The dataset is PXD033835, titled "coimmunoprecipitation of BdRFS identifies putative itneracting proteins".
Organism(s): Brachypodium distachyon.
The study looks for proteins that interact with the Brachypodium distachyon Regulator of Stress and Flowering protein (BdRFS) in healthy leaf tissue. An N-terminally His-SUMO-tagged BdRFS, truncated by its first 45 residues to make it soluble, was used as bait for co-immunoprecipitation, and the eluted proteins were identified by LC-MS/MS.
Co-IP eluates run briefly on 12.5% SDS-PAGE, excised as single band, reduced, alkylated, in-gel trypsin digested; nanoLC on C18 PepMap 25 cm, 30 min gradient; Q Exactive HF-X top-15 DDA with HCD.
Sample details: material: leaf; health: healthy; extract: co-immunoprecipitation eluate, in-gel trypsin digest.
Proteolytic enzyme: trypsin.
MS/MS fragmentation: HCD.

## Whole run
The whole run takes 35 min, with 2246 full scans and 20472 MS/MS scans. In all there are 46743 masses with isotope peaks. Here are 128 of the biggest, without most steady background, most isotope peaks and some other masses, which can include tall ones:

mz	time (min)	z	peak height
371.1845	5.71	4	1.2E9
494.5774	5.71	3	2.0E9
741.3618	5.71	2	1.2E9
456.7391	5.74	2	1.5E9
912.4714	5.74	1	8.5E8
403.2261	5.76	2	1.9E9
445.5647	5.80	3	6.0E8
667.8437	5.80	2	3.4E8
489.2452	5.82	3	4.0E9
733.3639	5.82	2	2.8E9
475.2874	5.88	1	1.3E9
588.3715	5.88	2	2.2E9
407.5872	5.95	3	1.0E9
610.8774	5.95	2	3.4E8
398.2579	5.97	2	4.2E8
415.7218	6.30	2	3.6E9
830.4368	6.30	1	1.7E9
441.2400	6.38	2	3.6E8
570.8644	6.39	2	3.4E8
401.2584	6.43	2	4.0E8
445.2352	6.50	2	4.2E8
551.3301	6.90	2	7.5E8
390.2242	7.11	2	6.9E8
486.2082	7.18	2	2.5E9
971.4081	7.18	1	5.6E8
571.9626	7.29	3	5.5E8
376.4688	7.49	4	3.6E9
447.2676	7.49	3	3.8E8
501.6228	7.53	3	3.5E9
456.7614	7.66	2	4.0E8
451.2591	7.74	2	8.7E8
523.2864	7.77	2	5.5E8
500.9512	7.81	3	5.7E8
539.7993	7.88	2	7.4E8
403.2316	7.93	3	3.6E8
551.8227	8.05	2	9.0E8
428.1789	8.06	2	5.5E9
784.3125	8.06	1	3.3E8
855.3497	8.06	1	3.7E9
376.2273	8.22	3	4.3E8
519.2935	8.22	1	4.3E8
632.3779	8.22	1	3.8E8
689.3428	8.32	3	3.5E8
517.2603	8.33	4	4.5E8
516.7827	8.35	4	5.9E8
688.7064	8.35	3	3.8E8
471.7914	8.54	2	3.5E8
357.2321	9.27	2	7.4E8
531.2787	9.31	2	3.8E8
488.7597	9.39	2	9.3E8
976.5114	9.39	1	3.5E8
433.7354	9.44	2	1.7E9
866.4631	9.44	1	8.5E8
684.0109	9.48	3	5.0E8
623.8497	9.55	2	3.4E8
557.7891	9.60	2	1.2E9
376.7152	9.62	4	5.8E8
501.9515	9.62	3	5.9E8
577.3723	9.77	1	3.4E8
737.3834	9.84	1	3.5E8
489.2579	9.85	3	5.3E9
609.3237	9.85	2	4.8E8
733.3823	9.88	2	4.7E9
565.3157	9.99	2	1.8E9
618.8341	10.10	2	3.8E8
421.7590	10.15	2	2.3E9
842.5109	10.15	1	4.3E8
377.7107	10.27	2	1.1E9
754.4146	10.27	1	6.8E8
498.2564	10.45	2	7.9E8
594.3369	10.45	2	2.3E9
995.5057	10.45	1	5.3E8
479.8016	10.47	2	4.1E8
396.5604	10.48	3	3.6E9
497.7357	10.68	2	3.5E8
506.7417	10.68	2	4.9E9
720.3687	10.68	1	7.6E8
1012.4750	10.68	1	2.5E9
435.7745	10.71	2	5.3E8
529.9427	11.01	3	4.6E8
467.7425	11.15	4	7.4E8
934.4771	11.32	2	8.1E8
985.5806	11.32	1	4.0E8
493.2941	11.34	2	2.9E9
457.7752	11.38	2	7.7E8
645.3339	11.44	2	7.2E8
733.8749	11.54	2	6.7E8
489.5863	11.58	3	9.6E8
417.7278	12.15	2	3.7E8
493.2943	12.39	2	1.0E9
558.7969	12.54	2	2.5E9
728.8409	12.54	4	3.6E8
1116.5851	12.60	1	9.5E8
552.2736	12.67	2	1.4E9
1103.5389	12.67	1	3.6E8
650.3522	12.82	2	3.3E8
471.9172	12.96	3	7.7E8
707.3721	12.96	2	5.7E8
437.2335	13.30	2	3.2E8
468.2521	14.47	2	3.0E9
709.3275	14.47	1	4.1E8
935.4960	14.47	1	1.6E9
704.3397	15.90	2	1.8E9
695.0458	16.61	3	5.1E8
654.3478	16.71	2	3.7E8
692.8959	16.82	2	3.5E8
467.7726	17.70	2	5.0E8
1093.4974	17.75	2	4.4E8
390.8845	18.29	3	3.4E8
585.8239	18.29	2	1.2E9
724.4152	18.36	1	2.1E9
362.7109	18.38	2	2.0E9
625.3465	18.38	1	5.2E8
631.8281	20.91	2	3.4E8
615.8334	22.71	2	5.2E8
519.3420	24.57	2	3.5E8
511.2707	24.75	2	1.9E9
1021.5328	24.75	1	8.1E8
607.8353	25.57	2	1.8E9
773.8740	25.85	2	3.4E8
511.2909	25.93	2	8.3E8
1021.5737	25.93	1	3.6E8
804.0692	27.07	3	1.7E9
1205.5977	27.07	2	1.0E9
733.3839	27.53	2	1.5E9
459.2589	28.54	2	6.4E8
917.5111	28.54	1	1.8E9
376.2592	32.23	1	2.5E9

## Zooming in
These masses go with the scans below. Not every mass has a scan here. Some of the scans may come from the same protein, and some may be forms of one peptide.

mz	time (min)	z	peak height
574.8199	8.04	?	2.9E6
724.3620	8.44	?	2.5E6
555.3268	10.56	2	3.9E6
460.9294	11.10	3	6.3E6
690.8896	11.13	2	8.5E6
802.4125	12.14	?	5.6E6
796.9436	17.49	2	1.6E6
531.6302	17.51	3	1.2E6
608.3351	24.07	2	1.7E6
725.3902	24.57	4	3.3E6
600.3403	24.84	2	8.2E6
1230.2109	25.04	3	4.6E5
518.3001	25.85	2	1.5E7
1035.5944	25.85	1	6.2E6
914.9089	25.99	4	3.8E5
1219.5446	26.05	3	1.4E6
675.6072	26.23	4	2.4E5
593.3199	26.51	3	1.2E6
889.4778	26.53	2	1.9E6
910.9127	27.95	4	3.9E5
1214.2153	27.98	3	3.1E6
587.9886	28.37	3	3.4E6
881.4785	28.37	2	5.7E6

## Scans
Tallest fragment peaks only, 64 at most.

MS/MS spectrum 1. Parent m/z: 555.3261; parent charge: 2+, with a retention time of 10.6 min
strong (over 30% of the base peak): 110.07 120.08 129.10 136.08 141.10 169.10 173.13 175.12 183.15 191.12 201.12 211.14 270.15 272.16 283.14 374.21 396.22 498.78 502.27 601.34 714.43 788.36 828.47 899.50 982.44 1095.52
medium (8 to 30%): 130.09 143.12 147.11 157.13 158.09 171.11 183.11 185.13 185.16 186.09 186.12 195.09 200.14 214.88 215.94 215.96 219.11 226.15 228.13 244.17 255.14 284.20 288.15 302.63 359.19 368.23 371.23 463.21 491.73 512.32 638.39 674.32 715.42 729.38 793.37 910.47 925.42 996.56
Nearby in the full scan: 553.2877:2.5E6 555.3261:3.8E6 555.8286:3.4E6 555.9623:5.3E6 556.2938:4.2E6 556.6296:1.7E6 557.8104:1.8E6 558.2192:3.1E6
Proposed sequence: LPANLVQAQR
Probability: 0.99
From: 6-phosphogluconate dehydrogenase, decarboxylating (LOC100836182, I1H1C2)
Fragment annotation:
y8 899.50
y1 175.12
y5 601.34
y7 828.47
y4 502.27
y3 374.21
internal PAN 283.14
b2 211.14
a2 183.15
b4 396.22
y6 714.43
y9^2 498.78
y9 996.56
a4 368.23
y1-NH3 158.09

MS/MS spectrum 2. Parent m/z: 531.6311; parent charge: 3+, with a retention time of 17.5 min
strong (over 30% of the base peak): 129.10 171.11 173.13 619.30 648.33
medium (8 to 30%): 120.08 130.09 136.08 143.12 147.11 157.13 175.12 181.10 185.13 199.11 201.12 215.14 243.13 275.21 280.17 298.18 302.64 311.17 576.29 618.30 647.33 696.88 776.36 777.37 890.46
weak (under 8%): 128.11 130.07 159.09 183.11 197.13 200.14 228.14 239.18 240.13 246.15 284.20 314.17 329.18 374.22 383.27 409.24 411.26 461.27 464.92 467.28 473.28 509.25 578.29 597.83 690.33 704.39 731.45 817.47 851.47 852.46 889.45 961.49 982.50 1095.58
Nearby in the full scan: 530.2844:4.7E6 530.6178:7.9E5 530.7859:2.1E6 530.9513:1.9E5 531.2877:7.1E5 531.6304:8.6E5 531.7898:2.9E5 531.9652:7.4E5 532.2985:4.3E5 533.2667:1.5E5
Proposed sequence: SIPTVLMFKDGEKK
Probability: 0.99
From: Thioredoxin domain-containing protein (LOC100844323, I1ITT3)
Fragment annotation:
a2 173.13
y1-H2O 129.10
b2 201.12
y5 576.29
y1-NH3 130.09
b3 298.18
y1 147.11
F immonium 120.08
b3-H2O 280.17
y12^2 696.88
y2 275.21
y7 851.47
y8 982.50
internal IPTV 411.26
y9 1095.58
y4 461.27
y10^2 597.83
y12^3 464.92
y6 704.39
b2-H2O 183.11

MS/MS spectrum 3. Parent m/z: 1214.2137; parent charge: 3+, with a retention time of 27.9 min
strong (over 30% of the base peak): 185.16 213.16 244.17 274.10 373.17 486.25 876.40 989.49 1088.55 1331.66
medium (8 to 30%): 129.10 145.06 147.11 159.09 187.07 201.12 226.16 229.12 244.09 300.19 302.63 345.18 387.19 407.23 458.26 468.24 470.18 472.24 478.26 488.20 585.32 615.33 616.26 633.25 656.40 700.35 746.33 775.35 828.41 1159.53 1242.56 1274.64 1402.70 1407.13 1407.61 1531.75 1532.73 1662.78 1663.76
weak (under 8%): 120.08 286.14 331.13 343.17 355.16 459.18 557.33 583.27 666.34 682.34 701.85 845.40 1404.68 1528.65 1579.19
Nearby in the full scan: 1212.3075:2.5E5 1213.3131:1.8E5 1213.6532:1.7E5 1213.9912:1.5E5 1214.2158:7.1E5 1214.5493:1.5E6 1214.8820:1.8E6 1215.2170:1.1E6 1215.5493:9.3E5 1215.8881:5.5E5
Proposed sequence: VISGEVDQSDQSFLDDDQMEAGWVLTC[Carbamidomethyl]HAYPK
Probability: 0.99
From: Ferredoxin (LOC100826777, I1I0B2)
Fragment annotation:
a2 185.16
y2 244.17
internal SGE 274.10
y8 989.49
internal SGEV 373.17
b2 213.16
y9 1088.55
y7 876.40
y11 1331.66
b5 486.25
y12 1402.70
y3 407.23
y6 775.35
y13 1531.75
W immonium 159.09
a5 458.26
y10 1274.64
y1-H2O 129.10
b6 585.32
y4 478.26
y5 615.33
y1 147.11
y24^2 1407.13
b3 300.19
b7 700.35
internal EV 229.12
y14 1662.78
internal SG 145.06
internal TC[Carbamidomethyl]HA 470.18
internal ISGE 387.19
internal IS 201.12
internal GE 187.07
b5-H2O 468.24
b8 828.41
y2-H2O 226.16
y26^2 1528.65
y11^2 666.34
internal DQS 331.13
internal GEV 286.14
y12^2 701.85
a6 557.33
F immonium 120.08
internal LDDD 459.18
b7-H2O 682.34

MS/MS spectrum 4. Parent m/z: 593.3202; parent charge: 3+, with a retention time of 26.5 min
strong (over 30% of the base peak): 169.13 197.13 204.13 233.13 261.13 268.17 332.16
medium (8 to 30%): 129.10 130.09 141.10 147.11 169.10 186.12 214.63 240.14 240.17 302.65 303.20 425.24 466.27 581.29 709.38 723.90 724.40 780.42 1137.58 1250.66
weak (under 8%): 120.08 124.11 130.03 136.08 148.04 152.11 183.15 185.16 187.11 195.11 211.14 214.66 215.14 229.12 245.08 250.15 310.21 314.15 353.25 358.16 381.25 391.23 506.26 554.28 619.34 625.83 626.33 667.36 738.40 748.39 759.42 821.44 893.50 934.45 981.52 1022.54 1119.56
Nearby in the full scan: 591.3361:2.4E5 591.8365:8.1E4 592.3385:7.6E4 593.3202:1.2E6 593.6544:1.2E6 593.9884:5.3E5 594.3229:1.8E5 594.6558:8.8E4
Proposed sequence: M[Oxidation]IAPVIDELAKDYVGK
Probability: 0.99
From: Thioredoxin domain-containing protein (LOC100844323, I1ITT3)
Fragment annotation:
a2 233.13
b2-CH4SO 197.13
b2 261.13
b3 332.16
y2 204.13
b3-CH4SO 268.17
y1-H2O 129.10
y10 1137.58
internal AP-CO 141.10
internal AP 169.10
y13^2 isotope 724.40
y7 780.42
y11 1250.66
y13^2 723.90
y1 147.11
y5 581.29
y1-NH3 130.09
y3 303.20
internal PVID 425.24
y2-H2O 186.12
y6 709.38
y4 466.27
y8 893.50
y14^2 759.42
internal PVI 310.21
y11^2 isotope 626.33
internal PVIDE 554.28
internal IDE 358.16
y11^2 625.83
Y immonium 136.08
y9 1022.54
internal DE 245.08
b8-CH4SO 821.44
internal IAPV 381.25
y3^2 152.11
b3-H2O 314.15
internal ID 229.12
y2-NH3 187.11
internal KDYV 506.26
y10-H2O 1119.56

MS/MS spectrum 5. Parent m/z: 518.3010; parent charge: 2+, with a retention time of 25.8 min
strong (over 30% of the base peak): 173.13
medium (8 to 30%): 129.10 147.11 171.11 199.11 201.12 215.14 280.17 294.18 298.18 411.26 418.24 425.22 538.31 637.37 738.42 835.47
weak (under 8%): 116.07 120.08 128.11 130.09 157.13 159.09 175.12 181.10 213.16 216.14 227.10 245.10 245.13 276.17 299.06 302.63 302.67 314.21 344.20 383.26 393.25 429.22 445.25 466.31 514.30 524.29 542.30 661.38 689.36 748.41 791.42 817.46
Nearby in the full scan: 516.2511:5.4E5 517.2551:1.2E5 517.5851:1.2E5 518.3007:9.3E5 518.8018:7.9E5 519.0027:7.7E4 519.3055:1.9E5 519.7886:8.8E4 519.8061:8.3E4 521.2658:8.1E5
Against scan 2, this peptide measures about 557.28 Da lighter. The peaks in common include that scan's b2, b3 and y1. Moved by the same mass, divided by the ion's charge: scan 2's y7 to 294.18 (y2 here), y8 to 425.22 (y3 here), y12^2 to 418.24 (y7^2 here).
Proposed sequence: SIPTVLMFK
Probability: 0.99
From: Thioredoxin domain-containing protein (LOC100844323, I1ITT3)
Fragment annotation:
a2 173.13
y7^2 418.24
y7 835.47
y6 738.42
y5 637.37
b2 201.12
internal PT-CO 171.11
internal PT 199.11
internal IPTV 411.26
y2 294.18
y4 538.31
b3 298.18
y3 425.22
y1 147.11
y1-H2O 129.10
b3-H2O 280.17
internal PT-H2O 181.10
F immonium 120.08
internal PTVLM 542.30
y1-NH3 130.09
internal TVL 314.21
internal VLM 344.20
y2-H2O 276.17
internal VL 213.16
internal PTVLMF 689.36
internal LM 245.13
internal TVLM 445.25
y7-H2O 817.46

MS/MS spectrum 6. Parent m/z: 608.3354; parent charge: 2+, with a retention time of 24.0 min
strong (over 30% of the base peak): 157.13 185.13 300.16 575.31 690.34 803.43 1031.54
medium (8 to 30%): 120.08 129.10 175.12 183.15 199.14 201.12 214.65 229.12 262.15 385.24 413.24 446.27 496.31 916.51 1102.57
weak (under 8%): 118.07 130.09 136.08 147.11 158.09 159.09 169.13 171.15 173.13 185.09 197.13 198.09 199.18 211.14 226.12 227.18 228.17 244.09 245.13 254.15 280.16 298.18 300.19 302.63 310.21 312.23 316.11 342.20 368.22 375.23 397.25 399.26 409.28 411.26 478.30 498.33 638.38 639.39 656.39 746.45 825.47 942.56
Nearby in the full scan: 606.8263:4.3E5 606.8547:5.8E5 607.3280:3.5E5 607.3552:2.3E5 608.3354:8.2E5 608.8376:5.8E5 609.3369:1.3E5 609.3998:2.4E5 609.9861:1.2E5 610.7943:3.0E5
Proposed sequence: LADLLDEAISR
Probability: 0.99
From: arginine--tRNA ligase (LOC100829801, A0A0Q3G7M1)
Fragment annotation:
b3 300.16
y6 690.34
y7 803.43
a2 157.13
y9 1031.54
b2 185.13
y5 575.31
internal IS 201.12
y8 916.51
y4 446.27
a4 385.24
b4 413.24
y1 175.12
y10 1102.57
y2 262.15
internal DL 229.12
internal DLL 342.20
y3 375.23
internal LL 227.18
internal LL-CO 199.18
y2-NH3 245.13
y1-NH3 158.09
internal IS-CO 173.13
internal DEA 316.11

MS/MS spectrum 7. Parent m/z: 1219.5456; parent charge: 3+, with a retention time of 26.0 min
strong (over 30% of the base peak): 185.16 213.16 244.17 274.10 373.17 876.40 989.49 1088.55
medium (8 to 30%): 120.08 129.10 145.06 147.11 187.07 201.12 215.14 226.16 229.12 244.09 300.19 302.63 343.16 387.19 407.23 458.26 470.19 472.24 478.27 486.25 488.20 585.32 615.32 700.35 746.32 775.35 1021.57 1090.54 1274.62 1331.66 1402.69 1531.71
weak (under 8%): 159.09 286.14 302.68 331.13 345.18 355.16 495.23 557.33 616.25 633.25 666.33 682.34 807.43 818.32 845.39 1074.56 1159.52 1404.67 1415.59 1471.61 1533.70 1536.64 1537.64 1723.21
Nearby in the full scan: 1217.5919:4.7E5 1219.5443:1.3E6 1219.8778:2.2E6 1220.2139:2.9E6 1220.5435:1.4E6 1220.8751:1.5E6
Relative to scan 3, the neutral mass is about 16.00 Da heavier. Recurring here: scan 3's y5, y6, y7, y8, y9, y11, y11^2 and y12. Moved by the same mass, divided by the ion's charge: that scan's y26^2 to 1536.64.
Proposed sequence: VISGEVDQSDQSFLDDDQM[Oxidation]EAGWVLTC[Carbamidomethyl]HAYPK
Probability: 0.99
From: Ferredoxin (LOC100826777, I1I0B2)
Fragment annotation:
a2 185.16
internal SGE 274.10
y2 244.17
y8 989.49
internal SGEV 373.17
b2 213.16
y9 1088.55
y7 876.40
y11 1331.66
b5 486.25
y3 407.23
y6 775.35
y1-H2O 129.10
y5 615.32
y12 1402.69
y4 478.27
internal LT 215.14
y2-H2O 226.16
a5 458.26
b3 300.19
internal DQ 244.09
y1 147.11
F immonium 120.08
internal GE 187.07
internal VDQ 343.16
b6 585.32
b7 700.35
internal EV 229.12
internal SG 145.06
internal ISGE 387.19
internal IS 201.12
W immonium 159.09
internal DQS 331.13
internal GEV 286.14
a6 557.33
y26^2 1536.64
b7-H2O 682.34
y11^2 666.33

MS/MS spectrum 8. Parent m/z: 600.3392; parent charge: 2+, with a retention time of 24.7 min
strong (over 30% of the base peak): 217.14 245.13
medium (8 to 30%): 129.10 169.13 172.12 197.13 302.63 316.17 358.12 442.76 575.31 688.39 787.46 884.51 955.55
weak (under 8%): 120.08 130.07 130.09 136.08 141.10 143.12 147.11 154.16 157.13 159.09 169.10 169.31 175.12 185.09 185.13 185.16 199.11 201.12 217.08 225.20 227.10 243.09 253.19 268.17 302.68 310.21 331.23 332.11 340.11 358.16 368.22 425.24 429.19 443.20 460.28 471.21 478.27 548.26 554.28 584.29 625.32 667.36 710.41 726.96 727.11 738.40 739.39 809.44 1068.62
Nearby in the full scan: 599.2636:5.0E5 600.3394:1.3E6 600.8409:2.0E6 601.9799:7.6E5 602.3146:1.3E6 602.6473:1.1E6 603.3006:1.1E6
Proposed sequence: MIAPVIDELAK
Probability: 0.99
From: Thioredoxin domain-containing protein (LOC100844323, I1ITT3)
Fragment annotation:
a2 217.14
b2 245.13
y8 884.51
y9 955.55
y6 688.39
internal PV-CO 169.13
internal PV 197.13
b3 316.17
y8^2 442.76
y1-H2O 129.10
y7 787.46
y5 575.31
internal AP 169.10
internal PVIDE 554.28
internal AP-CO 141.10
y4 460.28
y1 147.11
internal APV 268.17
internal PVID 425.24
internal PVI 310.21
internal IA 185.13
internal PVIDEL 667.36
y3 331.23
y2-NH3 201.12
internal IA-CO 157.13
y1-NH3 130.09
internal IDE 358.16
internal DELA 429.19
y9^2 478.27

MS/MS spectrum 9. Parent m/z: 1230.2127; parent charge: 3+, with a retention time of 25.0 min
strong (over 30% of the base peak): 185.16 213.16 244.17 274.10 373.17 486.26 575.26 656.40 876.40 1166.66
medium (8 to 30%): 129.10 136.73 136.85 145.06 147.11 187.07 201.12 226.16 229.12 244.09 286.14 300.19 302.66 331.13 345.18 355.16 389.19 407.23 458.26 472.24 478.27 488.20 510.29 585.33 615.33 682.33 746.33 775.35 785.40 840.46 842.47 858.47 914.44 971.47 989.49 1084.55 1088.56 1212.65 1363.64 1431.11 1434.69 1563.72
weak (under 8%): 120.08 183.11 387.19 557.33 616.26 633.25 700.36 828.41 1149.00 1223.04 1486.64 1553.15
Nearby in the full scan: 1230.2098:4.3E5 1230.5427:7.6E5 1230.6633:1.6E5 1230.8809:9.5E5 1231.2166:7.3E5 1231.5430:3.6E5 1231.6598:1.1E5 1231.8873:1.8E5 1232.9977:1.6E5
Relative to scan 7, the neutral mass is about 32.00 Da heavier. Shared peaks include that scan's y2, y3, y4, y5, y6, y7, y8 and y9. Shifted by that mass, divided by the ion's charge: that scan's y11 to 1363.64, y11^2 to 682.33, y12 to 1434.69.
Proposed sequence: VISGEVDQSDQSFLDDDQM[Oxidation]EAGW[Dioxidation]VLTC[Carbamidomethyl]HAYPK
Probability: 0.85
From: Ferredoxin (LOC100826777, I1I0B2)
Fragment annotation:
a2 185.16
y2 244.17
internal SGE 274.10
b2 213.16
internal SGEV 373.17
y7 876.40
b5 486.26
y8 989.49
y11 1363.64
y6 775.35
y3 407.23
y12 1434.69
y1-H2O 129.10
y4 478.27
internal SG 145.06
y5 615.33
y9 1088.56
internal DQ 244.09
y2-H2O 226.16
y1 147.11
b3 300.19
a5 458.26
y8-H2O 971.47
internal GE 187.07
b6 585.33
internal DQS 331.13
internal IS 201.12
internal GEV 286.14
y11^2 682.33
y13 1563.72
internal EV 229.12
y24^2 1431.11
F immonium 120.08
internal IS-H2O 183.11
a6 557.33
y19^2 1149.00
b7 700.36
y25-NH3^2 1486.64
b8 828.41
internal ISGE 387.19

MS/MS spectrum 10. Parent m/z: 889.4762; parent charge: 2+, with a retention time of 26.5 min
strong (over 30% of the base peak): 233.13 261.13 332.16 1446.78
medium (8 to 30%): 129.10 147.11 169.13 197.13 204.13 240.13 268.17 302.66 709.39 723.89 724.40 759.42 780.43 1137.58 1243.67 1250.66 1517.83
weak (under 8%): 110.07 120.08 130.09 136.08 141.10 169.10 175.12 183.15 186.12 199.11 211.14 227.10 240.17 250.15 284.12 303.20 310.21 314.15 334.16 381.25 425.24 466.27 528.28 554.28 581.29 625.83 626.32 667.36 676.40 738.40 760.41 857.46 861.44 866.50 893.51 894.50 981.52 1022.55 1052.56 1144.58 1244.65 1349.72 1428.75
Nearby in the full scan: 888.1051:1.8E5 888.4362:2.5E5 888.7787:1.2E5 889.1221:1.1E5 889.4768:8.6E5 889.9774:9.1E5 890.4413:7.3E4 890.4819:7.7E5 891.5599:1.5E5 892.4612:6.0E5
The same neutral mass as scan 4, at another charge and at about the same time. The peaks in common include scan 4's y7, y8, y9, y10, y11, y11^2, y13^2 and y14^2.
Proposed sequence: M[Oxidation]IAPVIDELAKDYVGK
Probability: 0.99
From: Thioredoxin domain-containing protein (LOC100844323, I1ITT3)
Fragment annotation:
b3 332.16
b2 261.13
a2 233.13
y13 1446.78
b3-CH4SO 268.17
b2-CH4SO 197.13
y2 204.13
y1-H2O 129.10
y13^2 isotope 724.40
y13^2 723.89
y10 1137.58
y11 1250.66
y14^2 759.42
y7 780.43
y1 147.11
y14 1517.83
y6 709.39
y9 1022.55
internal AP-CO 141.10
y5 581.29
internal PVID 425.24
y3 303.20
y4 466.27
y8 893.51
internal PVIDEL 667.36
b5 528.28
b3-H2O 314.15
internal PVIDE 554.28
internal PVI 310.21
Y immonium 136.08
y2-H2O 186.12
internal AP 169.10
y1-NH3 130.09
y11^2 625.83
y12 1349.72
internal IAPV 381.25

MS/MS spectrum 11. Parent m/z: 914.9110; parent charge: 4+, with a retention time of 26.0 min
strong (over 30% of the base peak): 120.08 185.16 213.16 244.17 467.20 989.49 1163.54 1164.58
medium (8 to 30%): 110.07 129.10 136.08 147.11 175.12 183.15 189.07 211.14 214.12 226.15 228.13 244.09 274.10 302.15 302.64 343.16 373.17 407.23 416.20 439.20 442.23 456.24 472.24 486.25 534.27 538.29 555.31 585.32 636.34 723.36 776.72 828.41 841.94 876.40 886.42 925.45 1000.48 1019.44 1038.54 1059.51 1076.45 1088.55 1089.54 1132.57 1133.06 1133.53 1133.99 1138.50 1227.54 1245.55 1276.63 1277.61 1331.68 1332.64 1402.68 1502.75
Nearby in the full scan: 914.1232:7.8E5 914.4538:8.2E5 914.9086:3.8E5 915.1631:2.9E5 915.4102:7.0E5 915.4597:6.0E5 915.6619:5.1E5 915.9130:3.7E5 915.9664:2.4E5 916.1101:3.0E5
The same neutral mass as scan 7, at another charge and at about the same time. Recurring here: scan 7's y1, y2, y3, y7, y8, y9, y11 and y12.
Proposed sequence: VISGEVDQSDQSFLDDDQM[Oxidation]EAGWVLTC[Carbamidomethyl]HAYPK
Probability: 0.90
From: Ferredoxin (LOC100826777, I1I0B2)
Fragment annotation:
F immonium 120.08
a2 185.16
y2 244.17
b2 213.16
y8 989.49
y1-H2O 129.10
y7 876.40
y9 1088.55
y11 1331.68
y18^2 1076.45
internal DQ 244.09
internal SGE 274.10
b5 486.25
y1 147.11
internal VDQ 343.16
b12-H2O 1227.54
y3 407.23
internal SGEV 373.17
H immonium 110.07
b6 585.32
b8 828.41
Y immonium 136.08
y12 1402.68
y2-H2O 226.15
b12 1245.55

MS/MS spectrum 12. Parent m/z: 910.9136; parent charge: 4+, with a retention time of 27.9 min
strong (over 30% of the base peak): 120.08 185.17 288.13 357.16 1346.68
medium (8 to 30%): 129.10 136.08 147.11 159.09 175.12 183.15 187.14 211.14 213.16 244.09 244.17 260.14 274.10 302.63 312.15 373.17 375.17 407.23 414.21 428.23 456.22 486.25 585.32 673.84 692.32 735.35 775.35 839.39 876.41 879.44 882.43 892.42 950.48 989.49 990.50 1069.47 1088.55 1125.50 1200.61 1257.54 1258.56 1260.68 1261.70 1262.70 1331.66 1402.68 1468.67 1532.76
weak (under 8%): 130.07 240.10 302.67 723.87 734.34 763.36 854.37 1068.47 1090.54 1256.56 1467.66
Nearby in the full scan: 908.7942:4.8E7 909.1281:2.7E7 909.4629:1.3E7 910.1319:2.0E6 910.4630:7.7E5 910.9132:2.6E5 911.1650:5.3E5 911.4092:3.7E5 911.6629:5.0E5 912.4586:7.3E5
Same neutral mass as scan 3, in a different charge state and at about the same time. Recurring here: scan 3's y2, y3, y6, y7, y8, y9, y11 and y12.
Proposed sequence: VISGEVDQSDQSFLDDDQMEAGWVLTC[Carbamidomethyl]HAYPK
Probability: 0.90
From: Ferredoxin (LOC100826777, I1I0B2)
Fragment annotation:
F immonium 120.08
a2 185.17
internal LTC[Carbamidomethyl] 375.17
y2 244.17
b2 213.16
y1-H2O 129.10
y8 989.49
y11 1331.66
y9 1088.55
y7 876.41
internal SGEV 373.17
y1 147.11
b5 486.25
y12 1402.68
Y immonium 136.08
y6 775.35
W immonium 159.09
internal SGE 274.10
y3 407.23
b6 585.32
y18^2 1068.47

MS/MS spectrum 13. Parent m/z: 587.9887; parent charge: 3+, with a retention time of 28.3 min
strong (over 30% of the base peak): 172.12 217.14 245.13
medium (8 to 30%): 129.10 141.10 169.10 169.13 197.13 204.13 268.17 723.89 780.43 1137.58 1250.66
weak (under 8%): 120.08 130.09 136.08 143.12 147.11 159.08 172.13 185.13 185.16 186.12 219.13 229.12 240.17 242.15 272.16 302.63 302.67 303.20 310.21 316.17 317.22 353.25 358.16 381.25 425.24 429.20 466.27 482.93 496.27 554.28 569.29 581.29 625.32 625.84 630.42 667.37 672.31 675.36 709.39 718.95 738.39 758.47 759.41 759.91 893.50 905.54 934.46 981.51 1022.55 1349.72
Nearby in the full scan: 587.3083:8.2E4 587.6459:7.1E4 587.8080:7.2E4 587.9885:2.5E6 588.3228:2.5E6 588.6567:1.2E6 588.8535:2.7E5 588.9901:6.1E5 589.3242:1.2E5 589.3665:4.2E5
Compared with scan 10, this peptide measures about 15.99 Da lighter. Recurring here: that scan's y8, y9, y10, y11, y11^2, y12, y13^2 and y14^2. Shifted by that mass: that scan's b2 to 245.13, b3 to 316.17.
Proposed sequence: MIAPVIDELAKDYVGK
Probability: 0.99
From: Thioredoxin domain-containing protein (LOC100844323, I1ITT3)
Fragment annotation:
a2 217.14
b2 245.13
internal PV 197.13
internal PV-CO 169.13
y2 204.13
internal AP 169.10
internal APV 268.17
y1-H2O 129.10
y10 1137.58
y7 780.43
internal AP-CO 141.10
y13^2 723.89
y11 1250.66
y6 709.39
b3 316.17
y1 147.11
y5 581.29
y4 466.27
internal PVID 425.24
internal PVI 310.21
y14^2 isotope 759.91
y11^2 625.84
y2-H2O 186.12
y14^2 759.41
y8 893.50
y3 303.20
y1-NH3 130.09
y9 1022.55
internal IDE 358.16
internal IAPV 381.25
y12^2 675.36
internal PVIDE 554.28
internal DELA 429.20
y12 1349.72
internal ID 229.12
internal PVIDEL 667.37
internal IA 185.13
Y immonium 136.08
y13^3 482.93
y10^2 569.29

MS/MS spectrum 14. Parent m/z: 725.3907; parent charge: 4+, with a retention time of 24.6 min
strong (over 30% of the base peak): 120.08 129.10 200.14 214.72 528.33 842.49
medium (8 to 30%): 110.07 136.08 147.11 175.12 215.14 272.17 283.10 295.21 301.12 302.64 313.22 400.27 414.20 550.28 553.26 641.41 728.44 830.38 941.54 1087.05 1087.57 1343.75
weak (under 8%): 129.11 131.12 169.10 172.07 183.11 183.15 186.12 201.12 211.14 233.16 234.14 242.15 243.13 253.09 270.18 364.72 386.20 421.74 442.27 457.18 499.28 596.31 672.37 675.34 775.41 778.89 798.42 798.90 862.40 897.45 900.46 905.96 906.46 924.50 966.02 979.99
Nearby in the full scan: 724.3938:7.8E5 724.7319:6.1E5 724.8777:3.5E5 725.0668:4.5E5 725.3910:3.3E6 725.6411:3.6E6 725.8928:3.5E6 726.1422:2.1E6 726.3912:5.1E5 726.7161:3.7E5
Proposed sequence: AKIEGNLPLYGFHDPASFVNSIQKPR
Probability: 0.99
From: 6-phosphogluconate dehydrogenase, decarboxylating (LOC100836182, I1H1C2)
Fragment annotation:
F immonium 120.08
b2 200.14
y7 842.49
y4 528.33
y2 272.17
Y immonium 136.08
y6 728.44
y12 1343.75
internal EGN 301.12
y1 175.12
y19^2 1087.05
y3 400.27
H immonium 110.07
b3 313.22
internal EGN-H2O 283.10
internal IE-CO 215.14
y5 641.41
y8 941.54
internal IEGN 414.20
b3-H2O 295.21
internal IE 243.13
internal GN 172.07
y12^2 672.37
internal LP-CO 183.15
internal LP 211.14
internal IQ 242.15
b17^2 isotope 906.46
b5 499.28
y7^2 421.74
b17-NH3^2 897.45
b6-NH3 596.31
y6^2 364.72
y16^2 900.46
b2-NH3 183.11
b17^2 905.96
y14^2 798.42
internal HD 253.09
internal SI 201.12
b4 442.27
internal GFHD 457.18
internal PA 169.10
R immonium 129.11

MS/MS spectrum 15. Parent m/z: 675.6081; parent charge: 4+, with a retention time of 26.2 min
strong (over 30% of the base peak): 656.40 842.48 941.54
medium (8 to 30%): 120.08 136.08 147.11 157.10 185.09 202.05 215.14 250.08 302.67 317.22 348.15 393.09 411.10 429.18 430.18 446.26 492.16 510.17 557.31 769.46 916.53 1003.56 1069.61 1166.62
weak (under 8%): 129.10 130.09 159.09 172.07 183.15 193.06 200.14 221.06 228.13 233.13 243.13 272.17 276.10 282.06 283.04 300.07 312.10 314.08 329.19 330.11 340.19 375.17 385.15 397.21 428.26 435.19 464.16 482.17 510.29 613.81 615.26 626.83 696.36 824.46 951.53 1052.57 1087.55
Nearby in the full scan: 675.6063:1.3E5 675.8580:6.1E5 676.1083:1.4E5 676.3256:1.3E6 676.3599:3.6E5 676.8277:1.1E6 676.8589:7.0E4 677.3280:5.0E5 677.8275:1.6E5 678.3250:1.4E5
Compared with scan 14, this peptide measures about 199.13 Da lighter. The peaks in common include scan 14's y2, y7 and y8. Moved by the same mass: scan 14's b4 to 243.13 (b2 here).
Proposed sequence: IEGNLPLYGFHDPASFVNSIQKPR
Probability: 0.60
From: 6-phosphogluconate dehydrogenase, decarboxylating (LOC100836182, I1H1C2), if the peptide is right
Fragment annotation:
y7 842.48
y8 941.54
Y immonium 136.08
a2 215.14
F immonium 120.08
b2 243.13
y2 272.17
b10-NH3 1087.55
y7-H2O 824.46

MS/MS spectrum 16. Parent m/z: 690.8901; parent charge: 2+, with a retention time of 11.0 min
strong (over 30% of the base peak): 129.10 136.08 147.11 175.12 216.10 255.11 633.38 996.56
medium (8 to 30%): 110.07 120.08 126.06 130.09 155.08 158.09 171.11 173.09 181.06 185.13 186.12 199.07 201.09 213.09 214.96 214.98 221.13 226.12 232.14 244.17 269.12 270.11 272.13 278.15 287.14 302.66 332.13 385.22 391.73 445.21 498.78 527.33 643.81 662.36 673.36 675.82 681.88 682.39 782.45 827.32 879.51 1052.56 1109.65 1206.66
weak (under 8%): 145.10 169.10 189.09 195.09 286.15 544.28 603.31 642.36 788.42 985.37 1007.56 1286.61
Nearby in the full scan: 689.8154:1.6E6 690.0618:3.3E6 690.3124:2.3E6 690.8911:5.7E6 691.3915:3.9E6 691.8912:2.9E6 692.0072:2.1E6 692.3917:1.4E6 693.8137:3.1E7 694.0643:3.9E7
Compared with scan 1, the neutral mass is about 271.13 Da heavier. The peaks in common include that scan's y1, y9 and y9^2.
Proposed sequence: DRLPANLVQAQR
Probability: 0.99
From: 6-phosphogluconate dehydrogenase, decarboxylating (LOC100836182, I1H1C2)
Fragment annotation:
y11^2 633.38
y1 175.12
b2-NH3 255.11
y9 996.56
b2 272.13
y10 1109.65
b3 385.22
b8 879.51
precursor-H2O^2 681.88
y9^2 498.78
y1-NH3 158.09
b11 1206.66
y2-NH3 286.15
b9 1007.56

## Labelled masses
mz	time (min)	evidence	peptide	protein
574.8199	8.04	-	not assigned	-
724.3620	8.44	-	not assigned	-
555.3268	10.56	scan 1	LPANLVQAQR	6-phosphogluconate dehydrogenase, decarboxylating (I1H1C2)
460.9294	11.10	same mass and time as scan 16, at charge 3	DRLPANLVQAQR	6-phosphogluconate dehydrogenase, decarboxylating (I1H1C2)
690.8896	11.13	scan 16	DRLPANLVQAQR	6-phosphogluconate dehydrogenase, decarboxylating (I1H1C2)
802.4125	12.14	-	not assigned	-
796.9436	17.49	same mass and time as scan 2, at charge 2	SIPTVLMFKDGEKK	Thioredoxin domain-containing protein (I1ITT3)
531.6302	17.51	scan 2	SIPTVLMFKDGEKK	Thioredoxin domain-containing protein (I1ITT3)
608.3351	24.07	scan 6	LADLLDEAISR	arginine--tRNA ligase (A0A0Q3G7M1)
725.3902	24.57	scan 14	AKIEGNLPLYGFHDPASFVNSIQKPR	6-phosphogluconate dehydrogenase, decarboxylating (I1H1C2)
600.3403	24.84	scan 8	MIAPVIDELAK	Thioredoxin domain-containing protein (I1ITT3)
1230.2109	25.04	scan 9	VISGEVDQSDQSFLDDDQM[Oxidation]EAGW[Dioxidation]VLTC[Carbamidomethyl]HAYPK	Ferredoxin (I1I0B2)
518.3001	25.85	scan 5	SIPTVLMFK	Thioredoxin domain-containing protein (I1ITT3)
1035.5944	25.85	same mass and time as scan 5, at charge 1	SIPTVLMFK	Thioredoxin domain-containing protein (I1ITT3)
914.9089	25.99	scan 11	VISGEVDQSDQSFLDDDQM[Oxidation]EAGWVLTC[Carbamidomethyl]HAYPK	Ferredoxin (I1I0B2)
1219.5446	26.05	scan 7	VISGEVDQSDQSFLDDDQM[Oxidation]EAGWVLTC[Carbamidomethyl]HAYPK	Ferredoxin (I1I0B2)
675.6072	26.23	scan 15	IEGNLPLYGFHDPASFVNSIQKPR (uncertain)	6-phosphogluconate dehydrogenase, decarboxylating (I1H1C2), if the peptide is right
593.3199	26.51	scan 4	M[Oxidation]IAPVIDELAKDYVGK	Thioredoxin domain-containing protein (I1ITT3)
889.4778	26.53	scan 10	M[Oxidation]IAPVIDELAKDYVGK	Thioredoxin domain-containing protein (I1ITT3)
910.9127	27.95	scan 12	VISGEVDQSDQSFLDDDQMEAGWVLTC[Carbamidomethyl]HAYPK	Ferredoxin (I1I0B2)
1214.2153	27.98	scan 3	VISGEVDQSDQSFLDDDQMEAGWVLTC[Carbamidomethyl]HAYPK	Ferredoxin (I1I0B2)
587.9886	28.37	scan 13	MIAPVIDELAKDYVGK	Thioredoxin domain-containing protein (I1ITT3)
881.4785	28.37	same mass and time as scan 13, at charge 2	MIAPVIDELAKDYVGK	Thioredoxin domain-containing protein (I1ITT3)

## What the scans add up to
- Scans 1, 14 and 16: 3 peptides of 6-phosphogluconate dehydrogenase, decarboxylating (LOC100836182, I1H1C2). These scans cover residues 46-71 and 439-450 of its 479 residues. Scan 15 may belong here too.
- Scans 2, 4, 5, 8, 10 and 13: 4 peptides of Thioredoxin domain-containing protein (LOC100844323, I1ITT3). These scans cover residues 109-124 and 146-159 of its 181 residues.